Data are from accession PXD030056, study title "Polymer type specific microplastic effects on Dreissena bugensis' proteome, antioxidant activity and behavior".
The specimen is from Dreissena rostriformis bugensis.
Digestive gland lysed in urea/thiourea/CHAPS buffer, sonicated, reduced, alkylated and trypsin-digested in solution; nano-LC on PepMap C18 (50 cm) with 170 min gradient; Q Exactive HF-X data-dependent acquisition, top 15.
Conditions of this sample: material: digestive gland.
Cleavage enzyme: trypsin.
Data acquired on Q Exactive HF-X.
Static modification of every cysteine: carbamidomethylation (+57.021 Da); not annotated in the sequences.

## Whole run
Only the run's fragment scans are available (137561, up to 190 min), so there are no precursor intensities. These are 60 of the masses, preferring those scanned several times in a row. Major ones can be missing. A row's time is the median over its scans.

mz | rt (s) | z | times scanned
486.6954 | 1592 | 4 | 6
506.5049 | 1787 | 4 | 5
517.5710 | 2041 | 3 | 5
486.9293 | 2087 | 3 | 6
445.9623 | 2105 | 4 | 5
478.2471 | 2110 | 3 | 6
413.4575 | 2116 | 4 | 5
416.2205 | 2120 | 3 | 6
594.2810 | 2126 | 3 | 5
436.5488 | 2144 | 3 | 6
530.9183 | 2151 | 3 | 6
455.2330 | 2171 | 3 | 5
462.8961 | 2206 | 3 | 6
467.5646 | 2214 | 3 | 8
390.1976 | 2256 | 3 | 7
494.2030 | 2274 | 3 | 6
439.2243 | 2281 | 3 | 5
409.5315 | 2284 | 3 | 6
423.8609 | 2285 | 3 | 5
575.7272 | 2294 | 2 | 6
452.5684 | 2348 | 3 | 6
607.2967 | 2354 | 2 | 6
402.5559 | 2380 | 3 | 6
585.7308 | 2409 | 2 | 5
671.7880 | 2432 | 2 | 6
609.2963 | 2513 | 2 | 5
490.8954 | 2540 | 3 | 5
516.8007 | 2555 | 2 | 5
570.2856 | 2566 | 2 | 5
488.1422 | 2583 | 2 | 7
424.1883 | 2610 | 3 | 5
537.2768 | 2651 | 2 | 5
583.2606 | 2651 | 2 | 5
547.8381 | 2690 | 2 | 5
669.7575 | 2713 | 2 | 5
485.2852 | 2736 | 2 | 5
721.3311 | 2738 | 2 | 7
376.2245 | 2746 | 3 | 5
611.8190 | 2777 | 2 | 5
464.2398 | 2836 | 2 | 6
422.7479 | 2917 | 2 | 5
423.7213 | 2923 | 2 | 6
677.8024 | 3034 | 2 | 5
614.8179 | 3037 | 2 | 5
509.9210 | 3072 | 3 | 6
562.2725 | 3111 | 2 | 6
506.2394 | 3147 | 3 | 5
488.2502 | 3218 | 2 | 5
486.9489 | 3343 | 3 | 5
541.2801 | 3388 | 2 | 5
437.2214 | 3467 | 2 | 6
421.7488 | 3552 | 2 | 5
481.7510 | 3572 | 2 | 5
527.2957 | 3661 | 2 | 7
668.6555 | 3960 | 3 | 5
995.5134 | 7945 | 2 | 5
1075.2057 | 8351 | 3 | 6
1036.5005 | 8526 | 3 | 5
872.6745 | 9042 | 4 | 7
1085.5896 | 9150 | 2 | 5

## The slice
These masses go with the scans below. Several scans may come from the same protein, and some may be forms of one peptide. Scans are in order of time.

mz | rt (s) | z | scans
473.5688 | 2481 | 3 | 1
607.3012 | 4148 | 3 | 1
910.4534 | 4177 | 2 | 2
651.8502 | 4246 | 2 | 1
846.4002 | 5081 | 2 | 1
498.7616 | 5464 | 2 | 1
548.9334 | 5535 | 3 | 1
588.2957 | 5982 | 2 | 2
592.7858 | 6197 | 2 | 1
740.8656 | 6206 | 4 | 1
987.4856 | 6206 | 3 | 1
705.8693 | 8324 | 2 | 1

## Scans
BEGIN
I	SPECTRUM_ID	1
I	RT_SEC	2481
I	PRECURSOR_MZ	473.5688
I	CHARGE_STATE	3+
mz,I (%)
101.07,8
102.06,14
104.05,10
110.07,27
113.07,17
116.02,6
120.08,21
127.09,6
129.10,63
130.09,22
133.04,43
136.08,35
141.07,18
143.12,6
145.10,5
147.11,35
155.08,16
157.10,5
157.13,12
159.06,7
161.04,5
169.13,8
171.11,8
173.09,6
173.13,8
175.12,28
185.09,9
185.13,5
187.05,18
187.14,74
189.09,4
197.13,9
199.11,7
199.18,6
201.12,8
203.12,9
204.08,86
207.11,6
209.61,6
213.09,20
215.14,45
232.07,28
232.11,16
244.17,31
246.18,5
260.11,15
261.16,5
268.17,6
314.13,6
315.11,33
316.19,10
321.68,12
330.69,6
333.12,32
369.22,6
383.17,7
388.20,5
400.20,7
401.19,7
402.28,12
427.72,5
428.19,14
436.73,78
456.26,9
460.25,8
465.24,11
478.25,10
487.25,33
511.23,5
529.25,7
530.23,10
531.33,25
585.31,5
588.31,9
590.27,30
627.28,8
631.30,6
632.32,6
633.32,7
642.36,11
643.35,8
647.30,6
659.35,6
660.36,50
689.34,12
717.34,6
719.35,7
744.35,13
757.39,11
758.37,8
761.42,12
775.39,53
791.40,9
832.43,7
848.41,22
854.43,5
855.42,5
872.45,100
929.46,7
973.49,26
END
Peak identities:
mz,ion
102.06,imm(E)
129.10,y1-H2O
130.09,y1-NH3
133.04,a1
145.10,internal-AT-CO
147.11,y1
155.08,internal-AT-H2O
171.11,internal-TP-CO
173.09,internal-AT
185.09,internal-PD-CO
187.14,internal-TI-CO
197.13,internal-TI-H2O
199.11,internal-TP
204.08,a2
213.09,internal-PD
215.14,internal-TI
232.07,b2
246.18,y2
314.13,internal-TPD
315.11,b3-H2O
316.19,internal-TIT
321.68,y5-H2O^2
330.69,y5^2
333.12,b3
388.20,y6^2
402.28,y3
427.72,y7-H2O^2
428.19,b4-H2O
436.73,y7^2
478.25,y8-H2O^2
487.25,y8^2
529.25,b5-H2O
531.33,y4
585.31,y10-H2O^2
627.28,internal-PDEER
642.36,y5-H2O
660.36,y5
757.39,y6-H2O
758.37,y6-NH3
775.39,y6
854.43,y7-H2O
855.42,y7-NH3
872.45,y7
973.49,y8
Candidate: CATITPDEERVK, probability 99%

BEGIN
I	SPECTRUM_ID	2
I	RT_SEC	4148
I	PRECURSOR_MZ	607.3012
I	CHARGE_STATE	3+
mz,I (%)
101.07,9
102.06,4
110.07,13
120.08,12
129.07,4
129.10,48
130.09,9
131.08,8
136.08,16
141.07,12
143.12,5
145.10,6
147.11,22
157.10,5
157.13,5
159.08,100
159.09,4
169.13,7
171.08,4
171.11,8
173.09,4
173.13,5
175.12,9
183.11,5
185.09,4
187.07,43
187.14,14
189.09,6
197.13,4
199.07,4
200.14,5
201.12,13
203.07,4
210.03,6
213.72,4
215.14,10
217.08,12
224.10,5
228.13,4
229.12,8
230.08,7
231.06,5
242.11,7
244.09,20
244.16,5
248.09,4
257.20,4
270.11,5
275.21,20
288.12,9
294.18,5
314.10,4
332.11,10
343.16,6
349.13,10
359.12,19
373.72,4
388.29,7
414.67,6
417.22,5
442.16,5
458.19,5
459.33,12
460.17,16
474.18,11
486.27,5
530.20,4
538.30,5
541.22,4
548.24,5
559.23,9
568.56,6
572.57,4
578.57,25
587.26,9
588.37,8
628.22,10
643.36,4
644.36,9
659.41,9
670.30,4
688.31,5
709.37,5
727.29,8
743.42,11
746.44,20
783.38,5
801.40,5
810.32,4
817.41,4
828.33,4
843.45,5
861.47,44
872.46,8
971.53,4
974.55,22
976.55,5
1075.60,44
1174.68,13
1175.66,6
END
Peak identities:
mz,ion
101.07,imm(Q)
102.06,imm(E)
129.10,y1-H2O
130.09,y1-NH3
145.10,internal-AT-CO
147.11,y1
159.08,a2
173.09,internal-AT
173.13,internal-VT-CO
183.11,internal-VT-H2O
187.07,b2
187.14,internal-TI-CO
189.09,internal-TD-CO
197.13,internal-TI-H2O
199.07,internal-TD-H2O
200.14,internal-QV-CO
201.12,internal-VT
203.07,internal-DS
215.14,internal-TI
217.08,internal-TD
228.13,internal-QV
229.12,internal-ID
231.06,internal-DD
244.09,internal-DQ
257.20,y2-H2O
270.11,b3-H2O
275.21,y2
288.12,b3
314.10,internal-TDD-H2O
332.11,internal-TDD
343.16,internal-DQV
359.12,internal-DDQ
373.72,y7^2
388.29,y3
458.19,internal-DDQV
459.33,y4
460.17,internal-TDDQ
538.30,y10^2
588.37,y5
628.22,b6-H2O
643.36,y12-NH3^2
659.41,y6
727.29,b7-H2O
746.44,y7
817.41,y15^2
828.33,b8-H2O
843.45,y8-H2O
861.47,y8
974.55,y9
1075.60,y10
1174.68,y11
Candidate: DATDDQVTIDSAEAIKK, probability 99%

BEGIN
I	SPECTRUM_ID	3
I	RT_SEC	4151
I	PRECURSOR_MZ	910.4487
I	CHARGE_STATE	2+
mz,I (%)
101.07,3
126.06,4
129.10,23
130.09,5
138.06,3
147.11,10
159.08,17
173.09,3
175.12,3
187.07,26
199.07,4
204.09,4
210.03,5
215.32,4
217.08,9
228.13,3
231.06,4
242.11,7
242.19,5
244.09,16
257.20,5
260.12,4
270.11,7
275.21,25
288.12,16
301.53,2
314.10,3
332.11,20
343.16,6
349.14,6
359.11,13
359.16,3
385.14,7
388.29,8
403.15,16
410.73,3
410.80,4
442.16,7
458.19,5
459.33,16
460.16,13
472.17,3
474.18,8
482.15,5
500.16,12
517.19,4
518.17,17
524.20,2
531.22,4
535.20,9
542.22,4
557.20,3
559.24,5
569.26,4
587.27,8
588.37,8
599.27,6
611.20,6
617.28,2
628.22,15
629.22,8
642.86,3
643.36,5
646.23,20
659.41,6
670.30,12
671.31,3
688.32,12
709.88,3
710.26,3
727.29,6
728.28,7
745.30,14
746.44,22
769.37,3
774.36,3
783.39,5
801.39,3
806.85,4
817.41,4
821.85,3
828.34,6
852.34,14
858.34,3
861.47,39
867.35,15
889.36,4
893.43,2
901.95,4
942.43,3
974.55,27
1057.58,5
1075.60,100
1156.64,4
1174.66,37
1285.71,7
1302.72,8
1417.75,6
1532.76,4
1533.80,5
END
The same neutral mass as scan 2, at another charge and at about the same time. Recurring here: scan 2's y5, y6, y7, y8, y9, y10, y11 and y15^2.
Peak identities:
mz,ion
101.07,imm(Q)
129.10,y1-H2O
130.09,y1-NH3
147.11,y1
159.08,a2
173.09,internal-AT
187.07,b2
199.07,internal-TD-H2O
217.08,internal-TD
228.13,internal-QV
231.06,internal-DD
242.19,internal-IK
244.09,internal-DQ
257.20,y2-H2O
260.12,a3
270.11,b3-H2O
275.21,y2
288.12,b3
314.10,internal-TDD-H2O
332.11,internal-TDD
343.16,internal-DQV
385.14,b4-H2O
388.29,y3
403.15,b4
458.19,internal-DDQV
459.33,y4
460.16,internal-TDDQ
500.16,b5-H2O
518.17,b5
588.37,y5
628.22,b6-H2O
642.86,y12-H2O^2
643.36,y12-NH3^2
646.23,b6
659.41,y6
727.29,b7-H2O
745.30,b7
746.44,y7
817.41,y15^2
828.34,b8-H2O
861.47,y8
974.55,y9
1057.58,y10-H2O
1075.60,y10
1174.66,y11
1285.71,y12-NH3
1302.72,y12
1417.75,y13
Candidate: DATDDQVTIDSAEAIKK, probability 99%

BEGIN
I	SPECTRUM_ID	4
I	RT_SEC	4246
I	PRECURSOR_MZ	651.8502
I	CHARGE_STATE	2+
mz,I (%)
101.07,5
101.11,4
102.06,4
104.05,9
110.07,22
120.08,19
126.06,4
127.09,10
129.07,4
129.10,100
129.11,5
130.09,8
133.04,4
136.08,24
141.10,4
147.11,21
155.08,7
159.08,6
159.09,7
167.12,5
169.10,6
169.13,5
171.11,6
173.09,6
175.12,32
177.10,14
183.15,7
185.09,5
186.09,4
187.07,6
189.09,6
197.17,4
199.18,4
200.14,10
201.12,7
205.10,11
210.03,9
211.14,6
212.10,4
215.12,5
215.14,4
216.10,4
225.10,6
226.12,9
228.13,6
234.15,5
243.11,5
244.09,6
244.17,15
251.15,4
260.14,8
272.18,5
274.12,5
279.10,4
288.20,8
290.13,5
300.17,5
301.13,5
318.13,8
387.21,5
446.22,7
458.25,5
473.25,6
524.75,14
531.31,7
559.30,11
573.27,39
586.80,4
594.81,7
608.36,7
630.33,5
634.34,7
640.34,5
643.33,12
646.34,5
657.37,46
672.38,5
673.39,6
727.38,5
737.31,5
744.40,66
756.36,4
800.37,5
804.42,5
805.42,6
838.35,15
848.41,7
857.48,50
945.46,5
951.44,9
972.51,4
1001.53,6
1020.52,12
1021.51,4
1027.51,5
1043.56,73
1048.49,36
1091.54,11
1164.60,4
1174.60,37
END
Peak identities:
mz,ion
101.11,a1
104.05,imm(M)
129.11,imm(R)
159.09,imm(W)
175.12,y1
243.11,b2-NH3
260.14,b2
288.20,y2
387.21,internal-WLS
446.22,b3
531.31,a4
559.30,b4
640.34,y6-NH3
646.34,b5
657.37,y6
727.38,y7-NH3
744.40,y7
857.48,y8
1043.56,y9
1174.60,y10
Candidate: KMWLSPNGTLR, probability 99%

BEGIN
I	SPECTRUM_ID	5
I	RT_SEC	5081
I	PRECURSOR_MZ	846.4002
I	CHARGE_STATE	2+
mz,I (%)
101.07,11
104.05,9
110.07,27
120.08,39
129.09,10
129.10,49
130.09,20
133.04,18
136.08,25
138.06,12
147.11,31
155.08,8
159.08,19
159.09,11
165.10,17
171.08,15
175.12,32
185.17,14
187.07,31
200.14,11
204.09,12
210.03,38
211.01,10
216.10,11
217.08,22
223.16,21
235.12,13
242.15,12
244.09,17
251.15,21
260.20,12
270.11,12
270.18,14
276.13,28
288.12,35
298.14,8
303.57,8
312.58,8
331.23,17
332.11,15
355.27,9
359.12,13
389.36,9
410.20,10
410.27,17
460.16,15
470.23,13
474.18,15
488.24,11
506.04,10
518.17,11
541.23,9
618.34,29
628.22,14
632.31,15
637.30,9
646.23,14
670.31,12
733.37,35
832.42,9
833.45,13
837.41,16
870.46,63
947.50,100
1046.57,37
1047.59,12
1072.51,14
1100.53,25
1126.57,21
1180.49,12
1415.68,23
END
Compared with scan 2, the neutral mass is about 128.10 Da lighter. Shared peaks include that scan's b2, b3 and y1. Shifted by that mass: that scan's y3 to 260.20 (y2 here), y4 to 331.23 (y3 here), y7 to 618.34 (y6 here), y8 to 733.37 (y7 here), y10 to 947.50 (y9 here).
Peak identities:
mz,ion
101.07,imm(Q)
129.10,y1-H2O
130.09,y1-NH3
147.11,y1
159.08,a2
187.07,b2
260.20,y2
270.11,b3-H2O
288.12,b3
331.23,y3
332.11,internal-TDD
359.12,internal-DDQ
518.17,b5
618.34,y6
628.22,b6-H2O
646.23,b6
733.37,y7
947.50,y9
1046.57,y10
Candidate: DATDDQVTIDSAEAIK, probability 99%

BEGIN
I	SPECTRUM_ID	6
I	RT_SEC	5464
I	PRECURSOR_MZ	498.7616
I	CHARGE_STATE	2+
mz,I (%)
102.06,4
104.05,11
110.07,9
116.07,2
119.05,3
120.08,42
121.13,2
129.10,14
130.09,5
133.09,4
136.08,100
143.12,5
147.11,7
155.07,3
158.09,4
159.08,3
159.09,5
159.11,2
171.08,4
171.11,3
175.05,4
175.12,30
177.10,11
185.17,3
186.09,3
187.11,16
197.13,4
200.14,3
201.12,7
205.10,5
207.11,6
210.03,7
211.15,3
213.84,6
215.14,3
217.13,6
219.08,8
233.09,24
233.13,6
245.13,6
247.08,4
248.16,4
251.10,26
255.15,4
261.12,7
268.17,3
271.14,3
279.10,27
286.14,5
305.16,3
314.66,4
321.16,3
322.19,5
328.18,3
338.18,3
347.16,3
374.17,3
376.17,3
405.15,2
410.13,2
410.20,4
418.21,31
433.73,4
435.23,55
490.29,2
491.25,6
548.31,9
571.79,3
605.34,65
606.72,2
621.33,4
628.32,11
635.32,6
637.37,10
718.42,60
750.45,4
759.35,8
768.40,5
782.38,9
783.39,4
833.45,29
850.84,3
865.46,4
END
Peak identities:
mz,ion
136.08,imm(Y)
143.12,internal-LG-CO
158.09,y1-NH3
171.11,internal-LG
175.12,y1
211.15,internal-LP
233.13,internal-PY-CO
251.10,a2
261.12,internal-PY
268.17,internal-GLP
279.10,b2
286.14,internal-DLG
321.16,y2-NH3
338.18,y2
374.17,b3-H2O
418.21,y3-NH3
435.23,y3
605.34,y5
718.42,y6
833.45,y7
Candidate: YDLGLPYR, probability 99%

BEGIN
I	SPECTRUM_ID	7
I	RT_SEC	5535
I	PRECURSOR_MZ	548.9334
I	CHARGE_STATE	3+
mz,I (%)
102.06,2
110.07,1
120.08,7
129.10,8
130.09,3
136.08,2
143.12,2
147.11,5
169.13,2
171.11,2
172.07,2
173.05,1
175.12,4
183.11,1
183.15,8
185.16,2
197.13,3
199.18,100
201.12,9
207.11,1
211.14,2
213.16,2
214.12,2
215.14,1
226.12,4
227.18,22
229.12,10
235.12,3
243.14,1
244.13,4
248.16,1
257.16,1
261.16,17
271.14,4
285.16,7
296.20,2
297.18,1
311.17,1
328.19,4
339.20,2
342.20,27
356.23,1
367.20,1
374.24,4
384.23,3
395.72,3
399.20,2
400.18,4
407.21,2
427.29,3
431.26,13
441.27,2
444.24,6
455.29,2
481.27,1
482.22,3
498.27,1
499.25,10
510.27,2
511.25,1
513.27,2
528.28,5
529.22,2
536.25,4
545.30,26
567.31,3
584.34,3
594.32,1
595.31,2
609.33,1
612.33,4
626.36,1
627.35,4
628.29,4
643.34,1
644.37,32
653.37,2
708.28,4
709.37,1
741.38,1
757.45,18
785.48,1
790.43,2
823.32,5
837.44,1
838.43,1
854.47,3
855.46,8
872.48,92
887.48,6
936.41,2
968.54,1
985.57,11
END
Peak identities:
mz,ion
102.06,imm(E)
143.12,a2
171.11,b2
175.12,y1
257.16,a3
285.16,b3
407.21,y3
481.27,b5
536.25,y4
823.32,y7
936.41,y8
Candidate: VANPVVELDGDEMTR, probability 90%

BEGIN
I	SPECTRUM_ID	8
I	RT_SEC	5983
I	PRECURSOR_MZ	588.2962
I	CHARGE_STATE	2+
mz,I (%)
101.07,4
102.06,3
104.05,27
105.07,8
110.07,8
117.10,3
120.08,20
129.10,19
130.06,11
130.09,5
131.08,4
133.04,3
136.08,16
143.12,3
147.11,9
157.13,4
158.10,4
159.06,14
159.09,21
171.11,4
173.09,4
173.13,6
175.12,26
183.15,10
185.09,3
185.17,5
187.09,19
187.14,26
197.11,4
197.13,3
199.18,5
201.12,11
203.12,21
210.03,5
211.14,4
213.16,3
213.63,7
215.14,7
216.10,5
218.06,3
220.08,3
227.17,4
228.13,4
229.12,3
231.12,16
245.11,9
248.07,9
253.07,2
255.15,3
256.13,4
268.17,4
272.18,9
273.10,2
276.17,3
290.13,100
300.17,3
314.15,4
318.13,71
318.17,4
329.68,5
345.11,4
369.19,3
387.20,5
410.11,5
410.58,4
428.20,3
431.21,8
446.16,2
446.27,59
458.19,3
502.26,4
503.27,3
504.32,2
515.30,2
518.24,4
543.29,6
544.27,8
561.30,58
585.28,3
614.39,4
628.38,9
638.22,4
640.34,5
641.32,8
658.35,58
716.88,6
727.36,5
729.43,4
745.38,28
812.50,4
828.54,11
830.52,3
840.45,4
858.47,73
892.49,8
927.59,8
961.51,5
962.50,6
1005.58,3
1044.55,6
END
Peak identities:
mz,ion
104.05,imm(M)
159.09,imm(W)
173.13,internal-LS-CO
175.12,y1
185.09,internal-SP
187.14,internal-TL-CO
197.13,internal-TL-H2O
201.12,internal-LS
215.14,internal-TL
272.18,internal-WL-CO
290.13,a2
300.17,internal-WL
318.13,b2
329.68,y6^2
369.19,internal-WLS-H2O
387.20,internal-WLS
431.21,b3
446.27,y4
518.24,b4
543.29,y5-H2O
544.27,y5-NH3
561.30,y5
640.34,y6-H2O
641.32,y6-NH3
658.35,y6
745.38,y7
840.45,y8-H2O
858.47,y8
1044.55,y9
Candidate: MWLSPN(deam)GTLR, probability 98%

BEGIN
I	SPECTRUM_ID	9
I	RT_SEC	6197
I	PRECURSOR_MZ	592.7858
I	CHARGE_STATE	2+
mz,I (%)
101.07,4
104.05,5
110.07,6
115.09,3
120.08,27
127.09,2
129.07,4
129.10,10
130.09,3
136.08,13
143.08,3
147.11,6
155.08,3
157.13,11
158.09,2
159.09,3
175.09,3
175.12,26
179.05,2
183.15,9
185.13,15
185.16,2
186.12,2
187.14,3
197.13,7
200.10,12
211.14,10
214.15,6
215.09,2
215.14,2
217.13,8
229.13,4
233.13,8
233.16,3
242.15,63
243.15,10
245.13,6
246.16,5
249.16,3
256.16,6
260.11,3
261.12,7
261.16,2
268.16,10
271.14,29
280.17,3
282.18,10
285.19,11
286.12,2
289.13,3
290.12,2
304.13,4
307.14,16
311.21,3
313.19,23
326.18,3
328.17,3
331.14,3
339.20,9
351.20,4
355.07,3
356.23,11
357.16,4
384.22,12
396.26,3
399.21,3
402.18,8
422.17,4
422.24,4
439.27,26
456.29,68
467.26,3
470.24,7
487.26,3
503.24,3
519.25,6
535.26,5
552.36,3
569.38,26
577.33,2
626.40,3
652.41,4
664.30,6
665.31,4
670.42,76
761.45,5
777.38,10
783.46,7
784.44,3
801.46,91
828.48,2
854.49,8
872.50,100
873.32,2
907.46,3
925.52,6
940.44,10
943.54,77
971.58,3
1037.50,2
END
Peak identities:
mz,ion
120.08,imm(F)
129.10,y1-H2O
130.09,y1-NH3
136.08,imm(Y)
147.11,y1
217.13,a2
245.13,b2
289.13,y2-H2O
290.12,y2-NH3
307.14,y2
422.17,y3
519.25,y8^2
535.26,y4
664.30,y5
777.38,y6
940.44,y7
1037.50,y8
Candidate: FPYLELDCK, probability 90%

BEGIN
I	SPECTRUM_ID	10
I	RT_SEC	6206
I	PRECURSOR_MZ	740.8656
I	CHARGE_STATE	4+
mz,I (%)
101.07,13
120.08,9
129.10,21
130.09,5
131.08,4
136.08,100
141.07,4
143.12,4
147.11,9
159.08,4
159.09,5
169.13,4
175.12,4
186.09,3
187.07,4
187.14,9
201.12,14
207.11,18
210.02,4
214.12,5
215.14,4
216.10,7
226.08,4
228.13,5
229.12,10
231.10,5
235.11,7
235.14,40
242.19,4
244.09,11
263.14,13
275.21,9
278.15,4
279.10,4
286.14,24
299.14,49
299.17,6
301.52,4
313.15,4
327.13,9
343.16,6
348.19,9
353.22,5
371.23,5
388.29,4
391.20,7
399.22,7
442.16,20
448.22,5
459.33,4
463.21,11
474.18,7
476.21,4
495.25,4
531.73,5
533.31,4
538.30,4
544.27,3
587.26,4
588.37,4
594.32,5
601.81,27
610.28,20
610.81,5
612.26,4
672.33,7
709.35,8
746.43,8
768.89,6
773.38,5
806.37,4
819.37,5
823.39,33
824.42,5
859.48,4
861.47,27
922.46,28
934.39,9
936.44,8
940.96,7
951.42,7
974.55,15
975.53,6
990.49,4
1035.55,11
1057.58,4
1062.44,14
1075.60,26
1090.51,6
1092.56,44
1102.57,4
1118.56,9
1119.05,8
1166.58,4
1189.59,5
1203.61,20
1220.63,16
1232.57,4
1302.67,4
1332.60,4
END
Compared with scan 3, this peptide measures about 1140.55 Da heavier. Recurring here: that scan's y2, y3, y4, y5, y7, y8, y9 and y10.
Peak identities:
mz,ion
101.07,imm(Q)
129.10,y1-H2O
130.09,y1-NH3
136.08,imm(Y)
147.11,y1
275.21,y2
286.14,internal-DLG
299.14,a2
327.13,b2
343.16,internal-DQV
388.29,y3
399.22,internal-DLGL
442.16,b3
459.33,y4
538.30,y10^2
588.37,y5
612.26,b5
746.43,y7
861.47,y8
974.55,y9
1057.58,y10-H2O
1075.60,y10
1118.56,y20^2
1166.58,y21-NH3^2
1203.61,y22^2
Candidate: YYDLGLPYRDATDDQVTIDSAEAIKK, probability 99%

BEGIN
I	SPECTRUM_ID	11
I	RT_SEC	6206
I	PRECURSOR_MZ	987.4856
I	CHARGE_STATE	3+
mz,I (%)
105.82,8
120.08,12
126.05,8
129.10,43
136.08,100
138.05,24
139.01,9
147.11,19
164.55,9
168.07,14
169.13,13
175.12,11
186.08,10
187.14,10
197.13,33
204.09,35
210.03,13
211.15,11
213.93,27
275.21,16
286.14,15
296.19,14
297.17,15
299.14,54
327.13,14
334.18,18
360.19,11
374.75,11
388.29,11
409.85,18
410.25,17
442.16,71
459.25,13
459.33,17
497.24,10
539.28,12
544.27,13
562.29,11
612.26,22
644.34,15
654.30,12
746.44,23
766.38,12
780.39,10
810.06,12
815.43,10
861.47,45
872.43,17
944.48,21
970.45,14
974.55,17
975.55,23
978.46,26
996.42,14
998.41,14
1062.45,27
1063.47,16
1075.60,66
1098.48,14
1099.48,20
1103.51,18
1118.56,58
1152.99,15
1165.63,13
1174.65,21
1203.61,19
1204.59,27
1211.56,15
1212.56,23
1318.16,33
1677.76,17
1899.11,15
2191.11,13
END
Same neutral mass as scan 10, in a different charge state and at about the same time. Shared peaks include scan 10's y3, y4, y7, y8, y9, y10, y20^2 and y22^2.
Peak identities:
mz,ion
129.10,y1-H2O
136.08,imm(Y)
147.11,y1
275.21,y2
286.14,internal-DLG
299.14,a2
327.13,b2
388.29,y3
442.16,b3
459.33,y4
562.29,b9-H2O^2
612.26,b5
746.44,y7
861.47,y8
974.55,y9
1075.60,y10
1118.56,y20^2
1174.65,y11
1203.61,y22^2
Candidate: YYDLGLPYRDATDDQVTIDSAEAIKK, probability 99%

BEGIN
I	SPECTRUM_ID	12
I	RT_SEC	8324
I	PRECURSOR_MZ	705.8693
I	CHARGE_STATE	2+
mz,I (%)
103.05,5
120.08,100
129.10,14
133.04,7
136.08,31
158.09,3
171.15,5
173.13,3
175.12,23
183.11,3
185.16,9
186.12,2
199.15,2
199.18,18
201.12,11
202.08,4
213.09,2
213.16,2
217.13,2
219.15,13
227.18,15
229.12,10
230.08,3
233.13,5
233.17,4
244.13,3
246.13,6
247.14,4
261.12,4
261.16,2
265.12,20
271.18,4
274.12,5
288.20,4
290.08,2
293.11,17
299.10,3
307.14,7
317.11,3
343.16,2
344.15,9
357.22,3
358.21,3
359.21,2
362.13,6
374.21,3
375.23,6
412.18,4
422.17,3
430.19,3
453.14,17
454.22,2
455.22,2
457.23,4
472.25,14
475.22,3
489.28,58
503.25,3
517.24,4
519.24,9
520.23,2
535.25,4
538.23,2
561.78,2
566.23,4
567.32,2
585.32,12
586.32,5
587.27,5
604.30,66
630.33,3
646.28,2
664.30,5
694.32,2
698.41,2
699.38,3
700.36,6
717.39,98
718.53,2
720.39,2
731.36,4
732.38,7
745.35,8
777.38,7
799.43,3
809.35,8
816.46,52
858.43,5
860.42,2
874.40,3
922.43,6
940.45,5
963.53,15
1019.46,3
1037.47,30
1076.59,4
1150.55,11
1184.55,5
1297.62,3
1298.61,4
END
Compared with scan 9, this peptide measures about 226.17 Da heavier. Shared peaks include that scan's y2, y3, y4, y5, y6 and y7.
Peak identities:
mz,ion
120.08,imm(F)
129.10,y1-H2O
133.04,imm(C(cam))
136.08,imm(Y)
199.18,a2
227.18,b2
307.14,y2
358.21,internal-IFP
374.21,internal-PYL
422.17,y3
503.25,internal-PYLE
517.24,y4-H2O
535.25,y4
646.28,y5-H2O
664.30,y5
731.36,internal-PYLELD
777.38,y6
922.43,y7-H2O
940.45,y7
1184.55,y9
Candidate: LIFPYLELDCK, probability 99%
Apparently also in the isolation window: YECLKDLDLFVLDNSIR (3+), giving y1 175.12, y2 288.20, b2 293.11, y3 375.23, b3 453.14, y4 489.28, b4 566.23, y5 604.30, y6 717.39, b6 809.35, y7 816.46, y8 963.53, b9 1150.55

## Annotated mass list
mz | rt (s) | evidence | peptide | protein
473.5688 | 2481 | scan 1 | CATITPDEERVK | Isocitrate dehydrogenase [NADP] (A0A9D4NM55)
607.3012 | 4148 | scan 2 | DATDDQVTIDSAEAIKK | Isocitrate dehydrogenase [NADP] (A0A9D4NM55)
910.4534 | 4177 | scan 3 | DATDDQVTIDSAEAIKK | Isocitrate dehydrogenase [NADP] (A0A9D4NM55)
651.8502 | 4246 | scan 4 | KMWLSPNGTLR | Isocitrate dehydrogenase [NADP] (A0A9D4NM55)
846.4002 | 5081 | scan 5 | DATDDQVTIDSAEAIK | Isocitrate dehydrogenase [NADP] (A0A9D4NM55)
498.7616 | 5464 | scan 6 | YDLGLPYR | Isocitrate dehydrogenase [NADP] (A0A9D4NM55)
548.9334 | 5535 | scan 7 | VANPVVELDGDEMTR | Isocitrate dehydrogenase [NADP] (A0A9D4NM55)
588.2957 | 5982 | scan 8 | MWLSPN(deam)GTLR | Isocitrate dehydrogenase [NADP] (A0A9D4NM55)
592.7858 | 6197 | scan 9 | FPYLELDCK | Isocitrate dehydrogenase [NADP] (A0A9D4NM55)
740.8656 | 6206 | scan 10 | YYDLGLPYRDATDDQVTIDSAEAIKK | Isocitrate dehydrogenase [NADP] (A0A9D4NM55)
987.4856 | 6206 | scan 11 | YYDLGLPYRDATDDQVTIDSAEAIKK | Isocitrate dehydrogenase [NADP] (A0A9D4NM55)
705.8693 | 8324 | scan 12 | LIFPYLELDCK | Isocitrate dehydrogenase [NADP] (A0A9D4NM55)

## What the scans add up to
- Scans 1, 2, 3, 4, 5, 6, 7, 8, 9, 10, 11 and 12: 10 peptides of Isocitrate dehydrogenase [NADP] (DPMN_020982, A0A9D4NM55, Dreissena polymorpha). These scans cover residues 44-58, 68-104, 111-122 and 128-138 of its 448 residues.